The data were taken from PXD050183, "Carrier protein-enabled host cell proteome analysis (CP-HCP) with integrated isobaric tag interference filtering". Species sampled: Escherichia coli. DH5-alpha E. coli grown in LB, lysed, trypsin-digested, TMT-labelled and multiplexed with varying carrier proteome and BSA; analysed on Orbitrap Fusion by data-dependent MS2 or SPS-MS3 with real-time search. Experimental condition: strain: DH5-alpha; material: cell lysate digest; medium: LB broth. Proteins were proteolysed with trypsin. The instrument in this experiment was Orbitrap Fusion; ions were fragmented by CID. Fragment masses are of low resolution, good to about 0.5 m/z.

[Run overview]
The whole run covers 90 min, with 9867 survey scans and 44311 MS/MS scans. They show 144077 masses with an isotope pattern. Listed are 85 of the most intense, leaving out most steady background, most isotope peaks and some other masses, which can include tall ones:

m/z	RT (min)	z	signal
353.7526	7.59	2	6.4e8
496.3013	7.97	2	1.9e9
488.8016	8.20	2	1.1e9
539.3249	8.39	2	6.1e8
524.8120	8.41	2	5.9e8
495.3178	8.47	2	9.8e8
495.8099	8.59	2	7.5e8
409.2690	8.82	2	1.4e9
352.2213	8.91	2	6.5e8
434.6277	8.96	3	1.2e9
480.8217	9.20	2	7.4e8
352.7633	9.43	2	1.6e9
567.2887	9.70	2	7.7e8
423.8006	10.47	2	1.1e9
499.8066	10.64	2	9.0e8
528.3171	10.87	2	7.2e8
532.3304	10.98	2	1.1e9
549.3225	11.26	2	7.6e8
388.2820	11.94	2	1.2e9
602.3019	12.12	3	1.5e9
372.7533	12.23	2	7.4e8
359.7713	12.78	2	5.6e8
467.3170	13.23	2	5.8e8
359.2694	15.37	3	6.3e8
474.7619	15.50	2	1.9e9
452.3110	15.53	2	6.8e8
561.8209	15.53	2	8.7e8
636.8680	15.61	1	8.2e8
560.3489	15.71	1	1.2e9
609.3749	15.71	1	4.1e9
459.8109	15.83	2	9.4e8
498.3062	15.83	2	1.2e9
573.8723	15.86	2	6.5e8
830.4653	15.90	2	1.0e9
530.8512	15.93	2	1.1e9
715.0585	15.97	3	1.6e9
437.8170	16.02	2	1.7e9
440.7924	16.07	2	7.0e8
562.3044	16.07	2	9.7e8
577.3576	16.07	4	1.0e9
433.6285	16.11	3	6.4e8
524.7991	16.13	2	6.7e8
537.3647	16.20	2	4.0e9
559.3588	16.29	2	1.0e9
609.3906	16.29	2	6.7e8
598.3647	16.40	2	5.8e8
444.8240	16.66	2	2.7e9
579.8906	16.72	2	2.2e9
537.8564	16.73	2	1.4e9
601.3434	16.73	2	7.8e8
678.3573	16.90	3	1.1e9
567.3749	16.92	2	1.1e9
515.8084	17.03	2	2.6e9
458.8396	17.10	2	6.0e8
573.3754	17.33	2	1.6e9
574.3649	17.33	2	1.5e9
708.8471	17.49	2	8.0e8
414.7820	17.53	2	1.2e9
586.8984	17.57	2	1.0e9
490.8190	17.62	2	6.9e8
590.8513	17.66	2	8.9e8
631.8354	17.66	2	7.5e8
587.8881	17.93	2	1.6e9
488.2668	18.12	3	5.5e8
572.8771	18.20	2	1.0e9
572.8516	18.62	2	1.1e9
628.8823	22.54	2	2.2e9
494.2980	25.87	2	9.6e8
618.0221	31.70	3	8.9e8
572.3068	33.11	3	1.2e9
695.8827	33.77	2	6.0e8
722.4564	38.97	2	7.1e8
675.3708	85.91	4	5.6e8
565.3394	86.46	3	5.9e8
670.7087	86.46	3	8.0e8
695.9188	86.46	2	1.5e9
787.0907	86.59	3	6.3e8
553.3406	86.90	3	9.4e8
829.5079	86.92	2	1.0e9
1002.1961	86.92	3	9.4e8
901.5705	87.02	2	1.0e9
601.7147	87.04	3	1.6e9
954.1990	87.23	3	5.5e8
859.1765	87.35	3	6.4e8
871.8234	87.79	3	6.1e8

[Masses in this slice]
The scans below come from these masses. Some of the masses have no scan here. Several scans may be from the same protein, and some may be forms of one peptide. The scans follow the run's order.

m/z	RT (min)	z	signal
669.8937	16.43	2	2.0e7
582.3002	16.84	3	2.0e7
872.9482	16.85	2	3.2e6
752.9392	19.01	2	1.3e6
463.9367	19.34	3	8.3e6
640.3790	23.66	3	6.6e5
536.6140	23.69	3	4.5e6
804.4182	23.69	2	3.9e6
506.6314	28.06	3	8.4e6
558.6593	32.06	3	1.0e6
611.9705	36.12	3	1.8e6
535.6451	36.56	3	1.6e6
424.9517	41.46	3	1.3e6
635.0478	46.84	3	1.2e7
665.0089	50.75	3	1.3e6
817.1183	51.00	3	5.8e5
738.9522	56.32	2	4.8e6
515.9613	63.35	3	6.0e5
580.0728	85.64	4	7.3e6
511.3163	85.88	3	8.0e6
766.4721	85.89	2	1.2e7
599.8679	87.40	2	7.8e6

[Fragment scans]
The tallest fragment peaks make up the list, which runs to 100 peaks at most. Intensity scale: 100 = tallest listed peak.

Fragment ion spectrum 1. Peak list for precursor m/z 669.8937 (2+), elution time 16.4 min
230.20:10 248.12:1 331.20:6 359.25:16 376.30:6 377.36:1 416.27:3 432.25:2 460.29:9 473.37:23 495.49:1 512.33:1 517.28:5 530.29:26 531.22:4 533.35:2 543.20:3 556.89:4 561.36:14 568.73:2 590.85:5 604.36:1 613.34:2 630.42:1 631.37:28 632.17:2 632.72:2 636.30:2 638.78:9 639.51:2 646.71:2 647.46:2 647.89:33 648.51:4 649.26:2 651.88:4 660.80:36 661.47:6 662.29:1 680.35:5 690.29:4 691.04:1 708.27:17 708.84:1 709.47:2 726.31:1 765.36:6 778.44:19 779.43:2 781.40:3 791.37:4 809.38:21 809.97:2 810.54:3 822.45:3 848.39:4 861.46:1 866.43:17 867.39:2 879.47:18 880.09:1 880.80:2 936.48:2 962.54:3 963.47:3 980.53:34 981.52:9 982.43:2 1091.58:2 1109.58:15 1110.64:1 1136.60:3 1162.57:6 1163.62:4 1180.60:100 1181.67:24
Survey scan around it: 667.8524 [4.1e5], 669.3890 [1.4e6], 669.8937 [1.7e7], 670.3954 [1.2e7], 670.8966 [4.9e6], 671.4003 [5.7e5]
Assigned peaks: 376.30 -> y1 +K[TMT6plex]; 473.37 -> y2 +P; 530.29 -> y3 +G; 631.37 -> y4 +T; 778.44 -> y5 +F; 879.47 -> y6 +T; 980.53 -> y7 +T; 460.29 -> b2 +[TMT6plex]-ET; 561.36 -> b3 +T; 708.27 -> b4 +F; 809.38 -> b5 +T; 866.43 -> b6 +G; 962.54 -> y7-H2O; 543.20 -> b3-H2O; 690.29 -> b4-H2O; 791.37 -> b5-H2O; 848.39 -> b6-H2O; 331.20 -> a1; 533.35 -> a3; 680.35 -> a4; 781.40 -> a5; 359.25 -> b1 or y1-NH3; 660.80 -> precursor-H2O++; 377.36 -> y1 isotope; 531.22 -> y3 isotope; 779.43 -> y5 isotope; 867.39 -> b6 isotope; 981.52 -> y7 isotope
Matches:
1. [TMT6plex]-ETTFTGPK[TMT6plex], very high

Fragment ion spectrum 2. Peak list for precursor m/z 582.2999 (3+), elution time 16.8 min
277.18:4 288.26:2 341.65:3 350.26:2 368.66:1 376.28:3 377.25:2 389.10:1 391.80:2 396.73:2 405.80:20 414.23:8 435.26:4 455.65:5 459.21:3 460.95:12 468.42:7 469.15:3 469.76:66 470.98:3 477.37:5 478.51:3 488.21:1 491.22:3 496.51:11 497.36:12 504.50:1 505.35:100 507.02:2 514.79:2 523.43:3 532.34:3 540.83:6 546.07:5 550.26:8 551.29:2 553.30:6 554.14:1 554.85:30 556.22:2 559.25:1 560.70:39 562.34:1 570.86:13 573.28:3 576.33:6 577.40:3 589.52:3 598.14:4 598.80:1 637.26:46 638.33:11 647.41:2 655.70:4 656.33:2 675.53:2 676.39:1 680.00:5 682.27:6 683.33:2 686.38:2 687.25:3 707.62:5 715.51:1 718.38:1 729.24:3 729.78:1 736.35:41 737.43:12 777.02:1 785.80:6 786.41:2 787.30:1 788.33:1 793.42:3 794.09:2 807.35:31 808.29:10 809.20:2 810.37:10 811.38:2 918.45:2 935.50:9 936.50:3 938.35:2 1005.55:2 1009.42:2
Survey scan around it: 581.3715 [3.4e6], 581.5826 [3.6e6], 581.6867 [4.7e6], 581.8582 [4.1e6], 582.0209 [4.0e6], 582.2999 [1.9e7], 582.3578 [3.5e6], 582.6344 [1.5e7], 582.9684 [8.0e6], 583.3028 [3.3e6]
Assigned peaks: 435.26 -> y3 +FIR; 550.26 -> y4 +D; 637.26 -> y5 +S; 736.35 -> y6 +V; 807.35 -> y7 +A; 935.50 -> y8 +Q; 553.30 -> b3 +[TMT6plex]-HAD; 682.27 -> b4 +E; 341.65 -> b4++; 810.37 -> b5 +Q; 405.80 -> b5++; 469.76 -> b6++ +Q; 505.35 -> b7++ +A; 554.85 -> b8++ +V; 918.45 -> y8-NH3; 460.95 -> b6-H2O++; 496.51 -> b7-H2O++ or b7-NH3++; 551.29 -> y4 isotope; 554.14 -> b3 isotope; 638.33 -> y5 isotope; 683.33 -> b4 isotope; 737.43 -> y6 isotope; 808.29 -> y7 isotope; 811.38 -> b5 isotope; 936.50 -> y8 isotope
Matches:
1. [TMT6plex]-HADEQQAVSDFIR, very high

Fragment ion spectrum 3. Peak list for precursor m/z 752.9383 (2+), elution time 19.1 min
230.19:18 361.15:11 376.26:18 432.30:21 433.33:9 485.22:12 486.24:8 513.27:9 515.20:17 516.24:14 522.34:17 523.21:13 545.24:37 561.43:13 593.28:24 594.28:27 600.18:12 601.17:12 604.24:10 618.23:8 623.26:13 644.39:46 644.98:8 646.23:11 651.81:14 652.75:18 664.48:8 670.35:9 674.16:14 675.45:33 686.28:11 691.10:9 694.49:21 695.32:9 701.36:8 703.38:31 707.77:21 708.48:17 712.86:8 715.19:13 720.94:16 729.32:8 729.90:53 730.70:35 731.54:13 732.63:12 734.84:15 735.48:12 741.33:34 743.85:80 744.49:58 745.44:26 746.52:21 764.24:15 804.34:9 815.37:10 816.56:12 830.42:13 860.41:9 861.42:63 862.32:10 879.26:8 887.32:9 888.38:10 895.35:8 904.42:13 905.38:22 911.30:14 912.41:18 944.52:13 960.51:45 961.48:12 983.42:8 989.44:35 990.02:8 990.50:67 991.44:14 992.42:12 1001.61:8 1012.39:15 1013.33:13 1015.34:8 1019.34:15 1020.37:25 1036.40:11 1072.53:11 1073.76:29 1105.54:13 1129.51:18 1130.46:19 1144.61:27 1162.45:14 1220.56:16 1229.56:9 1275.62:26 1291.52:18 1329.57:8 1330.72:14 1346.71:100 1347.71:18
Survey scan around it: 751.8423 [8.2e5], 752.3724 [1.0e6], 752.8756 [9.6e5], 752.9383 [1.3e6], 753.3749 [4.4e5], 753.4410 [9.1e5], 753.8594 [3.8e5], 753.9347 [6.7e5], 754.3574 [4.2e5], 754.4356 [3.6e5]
Assigned peaks: 376.26 -> y1 +K[TMT6plex]; 433.33 -> y2 +G; 561.43 -> y4 +GA; 675.45 -> y5 +N; 804.34 -> y6 +E; 861.42 -> y7 +G; 960.51 -> y8 +V; 1144.61 -> y10 +AL; 361.15 -> b1 +[TMT6plex]-M; 432.30 -> b2 +A; 545.24 -> b3 +L; 644.39 -> b4 +V; 701.36 -> b5 +G; 830.42 -> b6 +E; 944.52 -> b7 +N; 1001.61 -> b8 +G; 1072.53 -> b9 +A; 1129.51 -> b10 +G; 983.42 -> b8-H2O; 743.85 -> precursor-H2O++; 862.32 -> y7 isotope; 961.48 -> y8 isotope
Matches:
1. [TMT6plex]-MALVGENGAGK[TMT6plex], very high

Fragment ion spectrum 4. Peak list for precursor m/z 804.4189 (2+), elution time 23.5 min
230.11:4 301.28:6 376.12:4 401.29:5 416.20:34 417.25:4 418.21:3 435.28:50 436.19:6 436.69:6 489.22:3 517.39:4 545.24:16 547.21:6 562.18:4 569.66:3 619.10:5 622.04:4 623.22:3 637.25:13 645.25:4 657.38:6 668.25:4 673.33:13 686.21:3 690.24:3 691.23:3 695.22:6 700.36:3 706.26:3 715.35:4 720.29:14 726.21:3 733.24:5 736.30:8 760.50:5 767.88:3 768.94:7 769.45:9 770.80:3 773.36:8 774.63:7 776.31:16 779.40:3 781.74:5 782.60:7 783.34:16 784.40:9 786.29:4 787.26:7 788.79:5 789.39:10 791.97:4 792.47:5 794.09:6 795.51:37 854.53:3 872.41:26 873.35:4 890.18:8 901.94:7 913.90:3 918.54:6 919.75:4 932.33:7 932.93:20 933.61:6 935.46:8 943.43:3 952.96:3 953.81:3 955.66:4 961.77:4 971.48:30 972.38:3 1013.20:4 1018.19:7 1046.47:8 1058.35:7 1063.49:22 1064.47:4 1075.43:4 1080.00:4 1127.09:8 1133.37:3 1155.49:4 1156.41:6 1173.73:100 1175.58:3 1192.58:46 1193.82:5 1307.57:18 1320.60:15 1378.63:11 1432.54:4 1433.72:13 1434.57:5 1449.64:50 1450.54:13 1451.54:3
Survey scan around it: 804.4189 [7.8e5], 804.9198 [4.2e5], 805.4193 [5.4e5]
Compared with scan 2, the neutral mass is about 137.05 Da lighter. The peaks in common include that scan's y3, y5, y6 and y8. Moved by the same mass: that scan's b3 to 416.20 (b2 here), b4 to 545.24 (b3 here), b5 to 673.33 (b4 here).
Assigned peaks: 435.28 -> y3 +FIR; 637.25 -> y5 +SD; 736.30 -> y6 +V; 935.46 -> y8 +QA; 1063.49 -> y9 +Q; 1192.58 -> y10 +E; 1307.57 -> y11 +D; 301.28 -> b1 +[TMT6plex]-A; 416.20 -> b2 +D; 545.24 -> b3 +E; 673.33 -> b4 +Q; 872.41 -> b6 +QA; 971.48 -> b7 +V; 1173.73 -> b9 +SD; 1320.60 -> b10 +F; 1433.72 -> b11 +I; 789.39 -> y7-H2O; 918.54 -> y8-NH3; 1046.47 -> y9-NH3; 1175.58 -> y10-NH3; 783.34 -> b5-H2O; 1155.49 -> b9-H2O; 773.36 -> a5; 943.43 -> a7; 795.51 -> precursor-H2O++; 436.19 -> y3 isotope; 873.35 -> b6 isotope; 972.38 -> b7 isotope; 1064.47 -> y9 isotope; 1434.57 -> b11 isotope
Matches:
1. [TMT6plex]-ADEQQAVSDFIR, very high

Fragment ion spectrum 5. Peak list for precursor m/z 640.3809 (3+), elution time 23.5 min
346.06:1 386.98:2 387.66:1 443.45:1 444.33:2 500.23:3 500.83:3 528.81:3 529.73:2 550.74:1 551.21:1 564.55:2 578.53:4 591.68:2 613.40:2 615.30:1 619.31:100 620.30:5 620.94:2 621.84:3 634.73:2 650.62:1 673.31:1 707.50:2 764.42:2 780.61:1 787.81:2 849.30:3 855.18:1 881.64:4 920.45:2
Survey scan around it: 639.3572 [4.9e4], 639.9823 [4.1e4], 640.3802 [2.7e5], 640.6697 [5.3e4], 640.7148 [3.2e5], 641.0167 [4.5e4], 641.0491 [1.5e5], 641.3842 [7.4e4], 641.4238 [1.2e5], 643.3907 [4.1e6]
Assigned peaks: 500.23 -> b5++; 528.81 -> b6++ +G; 578.53 -> b7++ +V; 621.84 -> b8++ +S
Matches:
1. [TMT6plex]-K[TMT6plex]GEILGVSGLM[Oxidation]GAGR, high

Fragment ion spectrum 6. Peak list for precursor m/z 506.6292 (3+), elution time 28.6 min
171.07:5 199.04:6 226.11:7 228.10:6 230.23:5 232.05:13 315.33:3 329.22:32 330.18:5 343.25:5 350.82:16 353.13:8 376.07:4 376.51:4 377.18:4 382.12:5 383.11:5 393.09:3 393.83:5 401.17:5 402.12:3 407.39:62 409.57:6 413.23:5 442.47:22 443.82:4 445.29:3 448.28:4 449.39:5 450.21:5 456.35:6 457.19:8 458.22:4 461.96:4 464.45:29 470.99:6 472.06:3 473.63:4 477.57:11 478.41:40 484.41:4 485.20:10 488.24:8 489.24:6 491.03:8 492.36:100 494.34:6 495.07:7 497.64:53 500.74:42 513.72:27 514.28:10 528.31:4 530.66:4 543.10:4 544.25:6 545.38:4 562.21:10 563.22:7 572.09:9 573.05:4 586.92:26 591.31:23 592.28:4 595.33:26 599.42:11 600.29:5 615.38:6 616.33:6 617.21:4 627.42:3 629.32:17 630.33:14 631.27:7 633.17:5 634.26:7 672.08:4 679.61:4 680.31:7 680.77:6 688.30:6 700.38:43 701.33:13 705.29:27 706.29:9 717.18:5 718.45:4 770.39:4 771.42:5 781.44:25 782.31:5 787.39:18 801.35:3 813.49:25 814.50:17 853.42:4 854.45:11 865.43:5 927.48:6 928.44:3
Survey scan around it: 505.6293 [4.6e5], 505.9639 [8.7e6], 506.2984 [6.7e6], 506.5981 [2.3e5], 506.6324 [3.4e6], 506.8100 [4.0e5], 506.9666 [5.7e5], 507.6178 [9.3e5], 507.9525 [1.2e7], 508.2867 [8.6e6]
Assigned peaks: 232.05 -> y2 +GR; 329.22 -> y3 +P; 492.36 -> y4 +Y; 591.31 -> y5 +V; 705.29 -> y6 +N; 353.13 -> y6++; 629.32 -> b5; 700.38 -> b6 +A; 350.82 -> b6++; 813.49 -> b7 +L; 407.39 -> b7++; 927.48 -> b8 +N; 464.45 -> b8++; 513.72 -> b9++ +V; 595.33 -> b10++ +Y; 500.74 -> precursor-H2O+++; 592.28 -> y5 isotope; 701.33 -> b6 isotope; 706.29 -> y6 isotope; 928.44 -> b8 isotope
Matches:
1. [TMT6plex]-ALSGAALNVYPGR, very high

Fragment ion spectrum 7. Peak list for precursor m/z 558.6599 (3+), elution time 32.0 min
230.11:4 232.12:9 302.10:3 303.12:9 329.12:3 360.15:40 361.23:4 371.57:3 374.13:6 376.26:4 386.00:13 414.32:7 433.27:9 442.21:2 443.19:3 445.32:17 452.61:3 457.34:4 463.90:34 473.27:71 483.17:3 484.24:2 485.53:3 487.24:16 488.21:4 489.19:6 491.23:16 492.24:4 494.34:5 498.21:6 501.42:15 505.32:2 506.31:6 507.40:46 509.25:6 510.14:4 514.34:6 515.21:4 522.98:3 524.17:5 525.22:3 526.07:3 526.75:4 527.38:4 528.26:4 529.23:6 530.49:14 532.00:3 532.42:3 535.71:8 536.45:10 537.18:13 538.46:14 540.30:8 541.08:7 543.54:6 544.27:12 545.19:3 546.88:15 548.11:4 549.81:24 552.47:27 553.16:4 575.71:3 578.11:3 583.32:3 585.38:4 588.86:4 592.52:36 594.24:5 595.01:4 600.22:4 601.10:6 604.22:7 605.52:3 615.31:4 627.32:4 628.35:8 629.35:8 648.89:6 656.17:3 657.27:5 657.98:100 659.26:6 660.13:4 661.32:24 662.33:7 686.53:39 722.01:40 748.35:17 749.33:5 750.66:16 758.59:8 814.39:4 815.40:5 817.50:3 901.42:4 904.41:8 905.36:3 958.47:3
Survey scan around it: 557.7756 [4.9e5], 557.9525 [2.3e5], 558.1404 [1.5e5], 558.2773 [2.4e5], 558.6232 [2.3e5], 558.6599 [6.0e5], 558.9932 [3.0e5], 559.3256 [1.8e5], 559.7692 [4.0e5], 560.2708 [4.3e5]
Assigned peaks: 232.12 -> y2 +GR; 303.12 -> y3 +A; 360.15 -> y4 +G; 491.23 -> y5 +M; 604.22 -> y6 +L; 661.32 -> y7 +G; 748.35 -> y8 +S; 904.41 -> y10 +GV; 544.27 -> b3 +K[TMT6plex]GE; 386.00 -> b5++ +IL; 463.90 -> b7++ +GV; 507.40 -> b8++ +S; 535.71 -> b9++ +G; 592.52 -> b10++ +L; 657.98 -> b11++ +M; 686.53 -> b12++ +G; 722.01 -> b13++ +A; 750.66 -> b14++ +G; 473.27 -> y5-H2O; 361.23 -> y4 isotope; 492.24 -> y5 isotope; 545.19 -> b3 isotope; 662.33 -> y7 isotope; 749.33 -> y8 isotope; 905.36 -> y10 isotope
Matches:
1. K[TMT6plex]GEILGVSGLMGAGR, very high

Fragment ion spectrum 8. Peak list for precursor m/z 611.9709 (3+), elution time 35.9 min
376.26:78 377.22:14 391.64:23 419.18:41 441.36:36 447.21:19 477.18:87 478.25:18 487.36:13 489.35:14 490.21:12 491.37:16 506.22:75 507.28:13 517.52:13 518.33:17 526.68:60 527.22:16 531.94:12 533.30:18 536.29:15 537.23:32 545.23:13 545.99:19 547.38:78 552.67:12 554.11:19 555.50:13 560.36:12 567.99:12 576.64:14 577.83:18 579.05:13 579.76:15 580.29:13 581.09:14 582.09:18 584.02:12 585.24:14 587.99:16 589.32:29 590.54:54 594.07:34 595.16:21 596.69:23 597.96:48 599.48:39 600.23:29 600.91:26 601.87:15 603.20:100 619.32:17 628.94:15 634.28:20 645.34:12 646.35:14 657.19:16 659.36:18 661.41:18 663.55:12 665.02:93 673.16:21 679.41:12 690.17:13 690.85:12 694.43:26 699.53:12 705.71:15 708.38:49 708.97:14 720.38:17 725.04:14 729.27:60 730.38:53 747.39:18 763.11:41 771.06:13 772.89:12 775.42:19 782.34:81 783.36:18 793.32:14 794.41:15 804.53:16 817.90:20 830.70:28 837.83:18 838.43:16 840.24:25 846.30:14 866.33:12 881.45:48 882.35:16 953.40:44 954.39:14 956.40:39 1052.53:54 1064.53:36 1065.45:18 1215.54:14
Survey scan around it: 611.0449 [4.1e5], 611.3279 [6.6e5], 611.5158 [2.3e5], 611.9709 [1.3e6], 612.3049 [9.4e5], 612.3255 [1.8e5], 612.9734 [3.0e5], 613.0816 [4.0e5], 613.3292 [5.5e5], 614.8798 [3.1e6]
Assigned peaks: 419.18 -> y3 +EDR; 506.22 -> y4 +S; 619.32 -> y5 +I; 782.34 -> y6 +Y; 881.45 -> y7 +V; 441.36 -> y7++; 953.40 -> b10; 477.18 -> b10++; 1052.53 -> b11 +V; 1215.54 -> b12 +Y; 665.02 -> b13++ +I; 708.38 -> b14++ +S; 772.89 -> b15++ +E; 580.29 -> b6-H2O; 599.48 -> b12-H2O++; 526.68 -> b11++ or y9++; 507.28 -> y4 isotope; 882.35 -> y7 isotope; 954.39 -> b10 isotope
Matches:
1. SPQDGLANGIVYISEDR, very high

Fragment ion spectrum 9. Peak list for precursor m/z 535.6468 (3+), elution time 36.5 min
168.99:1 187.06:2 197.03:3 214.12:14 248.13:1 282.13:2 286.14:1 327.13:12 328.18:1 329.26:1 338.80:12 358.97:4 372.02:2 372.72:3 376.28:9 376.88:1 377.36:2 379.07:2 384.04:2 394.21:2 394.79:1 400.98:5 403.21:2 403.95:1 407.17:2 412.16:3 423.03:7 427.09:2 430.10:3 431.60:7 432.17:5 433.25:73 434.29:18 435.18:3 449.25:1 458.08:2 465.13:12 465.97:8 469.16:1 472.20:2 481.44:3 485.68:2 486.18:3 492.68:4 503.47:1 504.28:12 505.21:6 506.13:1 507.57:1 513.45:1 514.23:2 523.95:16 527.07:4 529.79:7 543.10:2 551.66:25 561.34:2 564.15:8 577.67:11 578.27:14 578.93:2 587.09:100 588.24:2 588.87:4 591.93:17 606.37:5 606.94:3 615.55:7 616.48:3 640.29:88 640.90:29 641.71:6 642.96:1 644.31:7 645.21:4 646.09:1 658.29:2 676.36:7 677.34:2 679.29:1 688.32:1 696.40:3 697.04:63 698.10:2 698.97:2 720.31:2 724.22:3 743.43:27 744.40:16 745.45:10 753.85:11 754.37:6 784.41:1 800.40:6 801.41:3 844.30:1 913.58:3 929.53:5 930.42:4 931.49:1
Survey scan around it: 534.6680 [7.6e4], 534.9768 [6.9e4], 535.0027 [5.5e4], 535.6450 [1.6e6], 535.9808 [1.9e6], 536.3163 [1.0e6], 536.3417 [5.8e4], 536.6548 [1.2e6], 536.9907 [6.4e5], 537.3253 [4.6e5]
Relative to scan 3, this peptide measures about 100.06 Da heavier. Recurring here: scan 3's y1, y2 and y4.
Assigned peaks: 376.28 -> y1 +K[TMT6plex]; 433.25 -> y2 +G; 504.28 -> y3 +A; 561.34 -> y4 +G; 676.36 -> y5 +N[Deamidated]; 338.80 -> y5++; 403.21 -> y6++ +E; 481.44 -> y8++ +VG; 644.31 -> b4; 743.43 -> b5 +V; 800.40 -> b6 +G; 929.53 -> b7 +E; 465.13 -> b7++; 551.66 -> b9++ +N[Deamidated]G; 587.09 -> b10++ +A; 434.29 -> y2 isotope; 677.34 -> y5 isotope; 744.40 -> b5 isotope; 801.41 -> b6 isotope; 930.42 -> b7 isotope
Matches:
1. [TMT6plex]-VMALVGEN[Deamidated]GAGK[TMT6plex], very high

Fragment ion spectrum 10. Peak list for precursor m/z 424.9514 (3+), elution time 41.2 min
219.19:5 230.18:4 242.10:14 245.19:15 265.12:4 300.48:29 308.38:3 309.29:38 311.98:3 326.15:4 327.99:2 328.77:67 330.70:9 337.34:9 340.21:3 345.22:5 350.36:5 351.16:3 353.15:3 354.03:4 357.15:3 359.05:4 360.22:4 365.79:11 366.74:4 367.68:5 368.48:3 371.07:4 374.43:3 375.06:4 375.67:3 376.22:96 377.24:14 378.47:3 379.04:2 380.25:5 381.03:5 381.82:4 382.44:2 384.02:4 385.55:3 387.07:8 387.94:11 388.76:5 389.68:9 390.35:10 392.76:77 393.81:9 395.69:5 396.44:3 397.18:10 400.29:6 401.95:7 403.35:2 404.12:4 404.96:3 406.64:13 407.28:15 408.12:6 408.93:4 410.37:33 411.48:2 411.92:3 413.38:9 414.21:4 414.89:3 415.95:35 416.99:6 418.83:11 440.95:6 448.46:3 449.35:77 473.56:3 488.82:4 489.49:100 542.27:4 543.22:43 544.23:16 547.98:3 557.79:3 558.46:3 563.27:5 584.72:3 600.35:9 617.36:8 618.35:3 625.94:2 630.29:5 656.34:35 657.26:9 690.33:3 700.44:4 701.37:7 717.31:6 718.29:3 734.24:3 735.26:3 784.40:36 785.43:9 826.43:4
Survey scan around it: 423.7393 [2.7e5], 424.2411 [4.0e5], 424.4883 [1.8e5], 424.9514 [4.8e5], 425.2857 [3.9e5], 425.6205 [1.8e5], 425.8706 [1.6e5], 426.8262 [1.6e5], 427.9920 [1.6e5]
Assigned peaks: 376.22 -> y1 +K[TMT6plex]; 489.49 -> y2 +L; 245.19 -> y2++; 617.36 -> y3 +Q; 309.29 -> y3++; 365.79 -> y4++ +L; 543.22 -> b3 +[TMT6plex]-EAL; 656.34 -> b4 +L; 328.77 -> b4++; 784.40 -> b5 +Q; 392.76 -> b5++; 449.35 -> b6++ +L; 600.35 -> y3-NH3; 377.24 -> y1 isotope; 544.23 -> b3 isotope; 618.35 -> y3 isotope; 657.26 -> b4 isotope; 785.43 -> b5 isotope
Matches:
1. [TMT6plex]-EALLQLK[TMT6plex], moderate

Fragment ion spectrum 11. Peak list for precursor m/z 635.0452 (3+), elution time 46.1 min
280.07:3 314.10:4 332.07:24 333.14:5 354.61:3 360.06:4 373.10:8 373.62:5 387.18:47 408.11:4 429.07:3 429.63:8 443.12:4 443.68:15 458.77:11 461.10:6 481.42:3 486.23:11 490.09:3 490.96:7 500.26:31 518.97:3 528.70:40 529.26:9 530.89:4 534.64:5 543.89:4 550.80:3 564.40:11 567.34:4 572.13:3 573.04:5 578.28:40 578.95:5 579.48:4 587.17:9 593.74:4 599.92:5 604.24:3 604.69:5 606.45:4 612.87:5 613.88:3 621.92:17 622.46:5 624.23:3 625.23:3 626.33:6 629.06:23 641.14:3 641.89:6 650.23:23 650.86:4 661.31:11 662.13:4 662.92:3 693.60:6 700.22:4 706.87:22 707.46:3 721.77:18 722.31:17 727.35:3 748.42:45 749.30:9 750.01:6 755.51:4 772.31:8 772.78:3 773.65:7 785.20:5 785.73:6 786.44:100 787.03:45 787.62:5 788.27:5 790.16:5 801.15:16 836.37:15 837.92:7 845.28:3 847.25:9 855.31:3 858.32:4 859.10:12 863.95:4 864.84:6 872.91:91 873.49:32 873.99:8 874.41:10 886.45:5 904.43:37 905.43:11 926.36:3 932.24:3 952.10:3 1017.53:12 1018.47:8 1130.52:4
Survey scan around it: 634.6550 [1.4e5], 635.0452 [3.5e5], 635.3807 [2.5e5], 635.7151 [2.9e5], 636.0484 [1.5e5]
Compared with scan 7, this peptide measures about 229.16 Da heavier. The peaks in common include scan 7's y6, y7, y8 and y10. Moved by the same mass, divided by the ion's charge: scan 7's b7++ to 578.28, b10++ to 706.87, b11++ to 772.31, b12++ to 801.15, b13++ to 836.37.
Assigned peaks: 604.24 -> y6; 661.31 -> y7 +G; 748.42 -> y8 +S; 847.25 -> y9 +V; 904.43 -> y10 +G; 1017.53 -> y11 +L; 1130.52 -> y12 +I; 387.18 -> b3++ +[TMT6plex]-K[TMT6plex]GE; 528.70 -> b6++ +ILG; 578.28 -> b7++ +V; 706.87 -> b10++ +SGL; 772.31 -> b11++ +M; 801.15 -> b12++ +G; 836.37 -> b13++ +A; 443.68 -> y10-H2O++ or b4++; 500.26 -> b5++ or y11-H2O++; 587.17 -> b1 or y6-NH3; 629.06 -> precursor-H2O+++; 662.13 -> y7 isotope; 749.30 -> y8 isotope; 905.43 -> y10 isotope; 1018.47 -> y11 isotope
Matches:
1. [TMT6plex]-K[TMT6plex]GEILGVSGLMGAGR, very high

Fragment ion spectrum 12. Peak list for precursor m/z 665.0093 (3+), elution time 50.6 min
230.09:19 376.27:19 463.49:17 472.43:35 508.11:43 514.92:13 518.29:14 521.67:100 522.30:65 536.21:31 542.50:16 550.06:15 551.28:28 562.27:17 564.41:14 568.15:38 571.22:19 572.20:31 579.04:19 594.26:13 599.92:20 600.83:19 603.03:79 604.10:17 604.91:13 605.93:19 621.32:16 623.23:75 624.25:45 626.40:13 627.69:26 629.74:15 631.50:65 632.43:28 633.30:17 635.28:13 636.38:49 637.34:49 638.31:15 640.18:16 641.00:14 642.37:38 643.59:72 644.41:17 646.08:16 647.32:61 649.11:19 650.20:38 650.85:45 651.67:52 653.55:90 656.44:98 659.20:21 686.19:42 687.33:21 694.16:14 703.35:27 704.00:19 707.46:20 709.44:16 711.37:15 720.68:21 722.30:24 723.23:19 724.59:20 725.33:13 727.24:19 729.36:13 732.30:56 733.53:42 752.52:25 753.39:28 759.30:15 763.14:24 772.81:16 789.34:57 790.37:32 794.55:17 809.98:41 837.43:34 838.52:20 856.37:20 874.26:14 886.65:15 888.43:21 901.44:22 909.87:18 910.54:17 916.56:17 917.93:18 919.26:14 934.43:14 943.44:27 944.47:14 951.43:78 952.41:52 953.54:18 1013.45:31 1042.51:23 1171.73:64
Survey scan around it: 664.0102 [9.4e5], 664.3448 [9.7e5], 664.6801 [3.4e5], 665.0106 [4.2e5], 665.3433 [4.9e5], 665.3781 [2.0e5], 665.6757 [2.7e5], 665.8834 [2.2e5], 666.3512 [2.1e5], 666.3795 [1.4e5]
Assigned peaks: 536.21 -> y4; 623.23 -> y5 +S; 722.30 -> y6 +V; 837.43 -> y7 +D; 951.43 -> y8 +N; 603.03 -> y11++ +PGV; 631.50 -> y12++ +G; 711.37 -> y13++ +C[Carbamidomethyl]; 572.20 -> b3 +[TMT6plex]-DNL; 732.30 -> b4 +C[Carbamidomethyl]; 789.34 -> b5 +G; 943.44 -> b7 +PG; 1042.51 -> b8 +V; 521.67 -> b8++; 579.04 -> b9++ +N; 636.38 -> b10++ +D; 686.19 -> b11++ +V; 729.36 -> b12++ +S; 909.87 -> b15++ +FTL; 518.29 -> y4-H2O; 659.20 -> precursor-H2O+++; 790.37 -> b5 isotope; 838.52 -> y7 isotope; 944.47 -> b7 isotope; 952.41 -> y8 isotope
Matches:
1. [TMT6plex]-DNLC[Carbamidomethyl]GPGVNDVSFTLR, very high

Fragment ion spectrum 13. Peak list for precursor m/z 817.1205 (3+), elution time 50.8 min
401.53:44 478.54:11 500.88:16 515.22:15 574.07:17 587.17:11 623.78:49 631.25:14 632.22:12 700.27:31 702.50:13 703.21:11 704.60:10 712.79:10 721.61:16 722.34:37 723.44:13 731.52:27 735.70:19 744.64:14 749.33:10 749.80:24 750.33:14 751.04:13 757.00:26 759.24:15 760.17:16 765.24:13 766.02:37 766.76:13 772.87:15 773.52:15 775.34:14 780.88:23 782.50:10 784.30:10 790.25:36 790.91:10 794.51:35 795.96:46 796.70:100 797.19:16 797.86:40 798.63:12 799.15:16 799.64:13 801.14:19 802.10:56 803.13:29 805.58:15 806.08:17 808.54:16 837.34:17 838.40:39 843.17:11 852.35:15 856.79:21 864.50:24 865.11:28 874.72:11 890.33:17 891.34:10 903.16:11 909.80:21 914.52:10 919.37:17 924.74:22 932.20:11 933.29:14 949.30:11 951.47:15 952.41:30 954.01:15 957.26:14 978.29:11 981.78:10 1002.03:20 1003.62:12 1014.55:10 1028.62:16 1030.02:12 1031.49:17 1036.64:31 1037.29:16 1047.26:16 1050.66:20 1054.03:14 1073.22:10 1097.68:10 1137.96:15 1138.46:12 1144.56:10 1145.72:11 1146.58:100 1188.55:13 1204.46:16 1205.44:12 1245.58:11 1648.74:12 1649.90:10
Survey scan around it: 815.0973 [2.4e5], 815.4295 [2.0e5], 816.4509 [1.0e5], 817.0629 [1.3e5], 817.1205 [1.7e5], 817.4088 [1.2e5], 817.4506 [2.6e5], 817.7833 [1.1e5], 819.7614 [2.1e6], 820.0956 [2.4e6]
Against scan 12, the neutral mass is about 456.33 Da heavier. The peaks in common include that scan's y6, y7, y8 and y12++. Moved by the same mass, divided by the ion's charge: that scan's b3 to 1028.62 (b5 here), b4 to 1188.55 (b6 here), b5 to 1245.58 (b7 here), b10++ to 864.50 (b12++ here), b15++ to 1138.46 (b17++ here).
Assigned peaks: 722.34 -> y6; 837.34 -> y7 +D; 951.47 -> y8 +N; 1050.66 -> y9 +V; 1204.46 -> y11 +PG; 631.25 -> y12++ +G; 1648.74 -> y15 +NLC[Carbamidomethyl]; 932.20 -> y17++ +VD; 401.53 -> b3++ +[TMT6plex]-K[TMT6plex]VD; 1028.62 -> b5 +NL; 1188.55 -> b6 +C[Carbamidomethyl]; 1245.58 -> b7 +G; 700.27 -> b9++ +PG; 864.50 -> b12++ +VND; 1138.46 -> b17++; 773.52 -> a3; 723.44 -> y6 isotope; 1205.44 -> y11 isotope; 1649.90 -> y15 isotope
Matches:
1. [TMT6plex]-K[TMT6plex]VDNLC[Carbamidomethyl]GPGVNDVSFTLR, very high

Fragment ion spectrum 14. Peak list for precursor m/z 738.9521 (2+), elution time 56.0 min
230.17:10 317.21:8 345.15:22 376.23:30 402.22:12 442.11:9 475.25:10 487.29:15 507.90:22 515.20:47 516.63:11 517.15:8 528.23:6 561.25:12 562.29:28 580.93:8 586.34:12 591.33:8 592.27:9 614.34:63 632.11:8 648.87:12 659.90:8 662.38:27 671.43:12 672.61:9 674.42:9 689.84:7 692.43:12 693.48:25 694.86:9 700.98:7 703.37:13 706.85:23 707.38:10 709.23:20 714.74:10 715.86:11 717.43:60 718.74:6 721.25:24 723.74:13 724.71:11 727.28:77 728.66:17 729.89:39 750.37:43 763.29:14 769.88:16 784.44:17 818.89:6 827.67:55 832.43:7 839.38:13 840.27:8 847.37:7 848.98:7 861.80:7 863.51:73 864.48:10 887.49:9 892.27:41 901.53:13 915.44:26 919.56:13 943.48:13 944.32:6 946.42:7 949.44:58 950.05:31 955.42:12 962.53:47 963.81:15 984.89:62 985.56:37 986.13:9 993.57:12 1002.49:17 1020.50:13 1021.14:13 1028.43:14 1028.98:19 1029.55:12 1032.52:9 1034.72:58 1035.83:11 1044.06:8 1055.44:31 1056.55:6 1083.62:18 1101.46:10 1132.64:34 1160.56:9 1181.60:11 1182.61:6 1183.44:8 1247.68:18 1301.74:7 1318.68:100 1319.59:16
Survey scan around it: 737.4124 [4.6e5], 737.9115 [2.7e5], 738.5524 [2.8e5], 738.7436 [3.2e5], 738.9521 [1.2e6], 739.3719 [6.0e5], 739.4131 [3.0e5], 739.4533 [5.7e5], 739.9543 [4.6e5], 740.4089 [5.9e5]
Assigned peaks: 376.23 -> y1 +K[TMT6plex]; 475.25 -> y2 +V; 562.29 -> y3 +S; 693.48 -> y4 +M; 750.37 -> y5 +G; 863.51 -> y6 +L; 962.53 -> y7 +V; 1132.64 -> y9 +GL; 345.15 -> b1 +[TMT6plex]-D; 402.22 -> b2 +G; 515.20 -> b3 +L; 614.34 -> b4 +V; 727.28 -> b5 +L; 784.44 -> b6 +G; 915.44 -> b7 +M; 1002.49 -> b8 +S; 1083.62 -> b9-H2O; 317.21 -> a1; 487.29 -> a3; 586.34 -> a4; 887.49 -> a7; 729.89 -> precursor-H2O++; 864.48 -> y6 isotope
Matches:
1. [TMT6plex]-DGLVLGMSVK[TMT6plex], very high

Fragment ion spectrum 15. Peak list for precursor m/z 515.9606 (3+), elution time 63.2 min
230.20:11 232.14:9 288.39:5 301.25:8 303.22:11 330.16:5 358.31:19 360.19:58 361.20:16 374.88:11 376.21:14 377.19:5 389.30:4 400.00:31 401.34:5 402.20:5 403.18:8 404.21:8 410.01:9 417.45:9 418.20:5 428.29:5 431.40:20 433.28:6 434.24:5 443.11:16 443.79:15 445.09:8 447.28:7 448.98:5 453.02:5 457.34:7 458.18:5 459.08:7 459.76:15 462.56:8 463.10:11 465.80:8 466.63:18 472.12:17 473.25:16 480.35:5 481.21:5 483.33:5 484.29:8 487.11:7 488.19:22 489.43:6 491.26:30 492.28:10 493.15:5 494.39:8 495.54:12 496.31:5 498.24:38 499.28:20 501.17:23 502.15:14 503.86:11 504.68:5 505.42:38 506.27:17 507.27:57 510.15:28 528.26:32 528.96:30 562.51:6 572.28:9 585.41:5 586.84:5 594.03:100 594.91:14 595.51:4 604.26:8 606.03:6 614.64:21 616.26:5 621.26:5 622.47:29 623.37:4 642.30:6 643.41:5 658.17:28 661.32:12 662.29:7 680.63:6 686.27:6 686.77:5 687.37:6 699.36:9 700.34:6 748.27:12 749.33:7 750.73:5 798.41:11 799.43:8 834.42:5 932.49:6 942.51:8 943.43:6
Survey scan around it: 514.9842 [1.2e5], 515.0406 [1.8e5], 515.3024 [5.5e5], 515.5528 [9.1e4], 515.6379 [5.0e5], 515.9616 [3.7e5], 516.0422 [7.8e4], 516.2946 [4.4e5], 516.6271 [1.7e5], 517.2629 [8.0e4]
Relative to scan 7, the neutral mass is about 128.10 Da lighter. The peaks in common include that scan's y2, y3, y4, y5, y6, y7 and y8. Shifted by that mass, divided by the ion's charge: scan 7's b7++ to 400.00 (b6++ here), b9++ to 472.12 (b8++ here), b10++ to 528.26 (b9++ here), b11++ to 594.03 (b10++ here), b12++ to 622.47 (b11++ here).
Assigned peaks: 232.14 -> y2 +GR; 303.22 -> y3 +A; 360.19 -> y4 +G; 491.26 -> y5 +M; 604.26 -> y6 +L; 661.32 -> y7 +G; 748.27 -> y8 +S; 374.88 -> y8++; 642.30 -> b4; 699.36 -> b5 +G; 798.41 -> b6 +V; 400.00 -> b6++; 942.51 -> b8 +SG; 472.12 -> b8++; 528.26 -> b9++ +L; 594.03 -> b10++ +M; 622.47 -> b11++ +G; 658.17 -> b12++ +A; 510.15 -> precursor-H2O+++; 361.20 -> y4 isotope; 492.28 -> y5 isotope; 662.29 -> y7 isotope; 749.33 -> y8 isotope; 943.43 -> b8 isotope
Matches:
1. [TMT6plex]-GEILGVSGLMGAGR, very high

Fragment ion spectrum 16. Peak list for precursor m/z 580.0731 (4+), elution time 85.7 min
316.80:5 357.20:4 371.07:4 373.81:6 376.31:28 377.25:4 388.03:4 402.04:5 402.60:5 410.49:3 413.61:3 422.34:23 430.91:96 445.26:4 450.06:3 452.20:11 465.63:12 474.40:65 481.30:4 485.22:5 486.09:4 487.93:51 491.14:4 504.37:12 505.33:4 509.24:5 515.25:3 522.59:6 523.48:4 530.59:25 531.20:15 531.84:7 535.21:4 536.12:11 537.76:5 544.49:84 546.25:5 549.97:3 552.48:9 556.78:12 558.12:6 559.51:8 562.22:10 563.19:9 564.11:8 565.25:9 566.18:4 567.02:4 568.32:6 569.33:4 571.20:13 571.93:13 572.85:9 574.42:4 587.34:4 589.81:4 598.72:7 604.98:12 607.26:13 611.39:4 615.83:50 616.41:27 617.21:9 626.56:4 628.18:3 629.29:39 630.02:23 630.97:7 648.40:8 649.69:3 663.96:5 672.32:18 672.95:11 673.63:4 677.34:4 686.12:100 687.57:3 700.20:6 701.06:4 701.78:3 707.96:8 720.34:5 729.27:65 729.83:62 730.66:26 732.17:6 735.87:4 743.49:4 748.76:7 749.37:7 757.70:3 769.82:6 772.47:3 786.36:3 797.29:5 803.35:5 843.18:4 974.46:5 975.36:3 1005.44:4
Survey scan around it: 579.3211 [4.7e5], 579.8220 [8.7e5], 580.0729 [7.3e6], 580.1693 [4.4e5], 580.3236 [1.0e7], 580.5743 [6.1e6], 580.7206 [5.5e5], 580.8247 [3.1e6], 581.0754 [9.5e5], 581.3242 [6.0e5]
Assigned peaks: 376.31 -> y1 +K[TMT6plex]; 504.37 -> y2 +Q; 430.91 -> y6++; 474.40 -> y7++ +S; 615.83 -> y10++ +GLL; 672.32 -> y11++ +I; 515.25 -> b3 +[TMT6plex]-TPS; 974.46 -> b7; 487.93 -> b7++; 544.49 -> b8++ +I; 629.29 -> b10++ +GL; 686.12 -> b11++ +L; 729.27 -> b12++ +S; 377.25 -> y1 isotope; 505.33 -> y2 isotope; 975.36 -> b7 isotope
Matches:
1. [TMT6plex]-TPSMEQAIGLLSGGNQQK[TMT6plex], very high

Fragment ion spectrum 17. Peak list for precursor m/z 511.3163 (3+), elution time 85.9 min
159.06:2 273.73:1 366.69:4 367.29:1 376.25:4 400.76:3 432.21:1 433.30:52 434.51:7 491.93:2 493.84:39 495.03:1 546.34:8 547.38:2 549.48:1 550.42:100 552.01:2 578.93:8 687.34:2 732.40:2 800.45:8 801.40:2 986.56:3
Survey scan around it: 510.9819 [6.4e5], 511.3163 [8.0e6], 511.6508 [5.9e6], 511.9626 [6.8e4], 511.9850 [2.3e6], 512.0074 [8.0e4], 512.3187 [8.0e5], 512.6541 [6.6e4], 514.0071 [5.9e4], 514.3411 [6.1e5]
Assigned peaks: 376.25 -> y1 +K[TMT6plex]; 433.30 -> y2 +G; 546.34 -> y3 +L; 732.40 -> y4 +W; 366.69 -> y4++; 687.34 -> b5; 800.45 -> b6 +L; 400.76 -> b6++; 986.56 -> b7 +W; 493.84 -> b7++; 550.42 -> b8++ +L; 578.93 -> b9++ +G; 159.06 -> imm. W; 547.38 -> y3 isotope; 801.40 -> b6 isotope
Matches:
1. [TMT6plex]-DAGTLLWLGK[TMT6plex], very high

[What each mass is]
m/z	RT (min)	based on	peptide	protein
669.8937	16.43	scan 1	[TMT6plex]-ETTFTGPK[TMT6plex]	rbsA1 (or a close relative)
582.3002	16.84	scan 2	[TMT6plex]-HADEQQAVSDFIR	rbsA1 (or a close relative)
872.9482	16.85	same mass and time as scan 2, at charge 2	[TMT6plex]-HADEQQAVSDFIR	rbsA1 (or a close relative)
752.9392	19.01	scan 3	[TMT6plex]-MALVGENGAGK[TMT6plex]	rbsA1 (or a close relative)
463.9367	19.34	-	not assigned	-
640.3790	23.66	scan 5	[TMT6plex]-K[TMT6plex]GEILGVSGLM[Oxidation]GAGR	rbsA1 (or a close relative)
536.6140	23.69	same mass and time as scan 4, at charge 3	[TMT6plex]-ADEQQAVSDFIR	rbsA1 (or a close relative)
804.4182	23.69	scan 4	[TMT6plex]-ADEQQAVSDFIR	rbsA1 (or a close relative)
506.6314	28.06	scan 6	[TMT6plex]-ALSGAALNVYPGR	rbsA1 (or a close relative)
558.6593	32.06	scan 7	K[TMT6plex]GEILGVSGLMGAGR	rbsA1 (or a close relative)
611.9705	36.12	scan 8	SPQDGLANGIVYISEDR	rbsA1 (or a close relative)
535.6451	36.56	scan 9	[TMT6plex]-VMALVGEN[Deamidated]GAGK[TMT6plex]	rbsA1 (or a close relative)
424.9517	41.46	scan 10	[TMT6plex]-EALLQLK[TMT6plex] (uncertain)	rbsA1 (or a close relative), if the peptide is right
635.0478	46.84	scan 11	[TMT6plex]-K[TMT6plex]GEILGVSGLMGAGR	rbsA1 (or a close relative)
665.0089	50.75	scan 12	[TMT6plex]-DNLC[Carbamidomethyl]GPGVNDVSFTLR	rbsA1 (or a close relative)
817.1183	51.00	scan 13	[TMT6plex]-K[TMT6plex]VDNLC[Carbamidomethyl]GPGVNDVSFTLR	rbsA1 (or a close relative)
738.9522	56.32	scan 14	[TMT6plex]-DGLVLGMSVK[TMT6plex]	rbsA1 (or a close relative)
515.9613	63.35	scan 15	[TMT6plex]-GEILGVSGLMGAGR	rbsA1 (or a close relative)
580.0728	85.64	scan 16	[TMT6plex]-TPSMEQAIGLLSGGNQQK[TMT6plex]	rbsA1 (or a close relative)
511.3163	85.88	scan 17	[TMT6plex]-DAGTLLWLGK[TMT6plex]	rbsA1 (or a close relative)
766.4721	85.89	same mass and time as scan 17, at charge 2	[TMT6plex]-DAGTLLWLGK[TMT6plex]	rbsA1 (or a close relative)
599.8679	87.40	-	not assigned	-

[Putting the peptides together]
- Scans 1, 2, 3, 4, 5, 6, 7, 8, 9, 11, 12, 13, 14, 15, 16 and 17: 14 peptides of Ribose import ATP-binding protein RbsA 1 (rbsA1, Q8XAW7). These scans cover residues 19-43, 57-74, 259-291, 320-336, 339-348, 368-380 and 386-403 of its 501 residues. Each could also come from a close relative. Scan 10 may belong here too.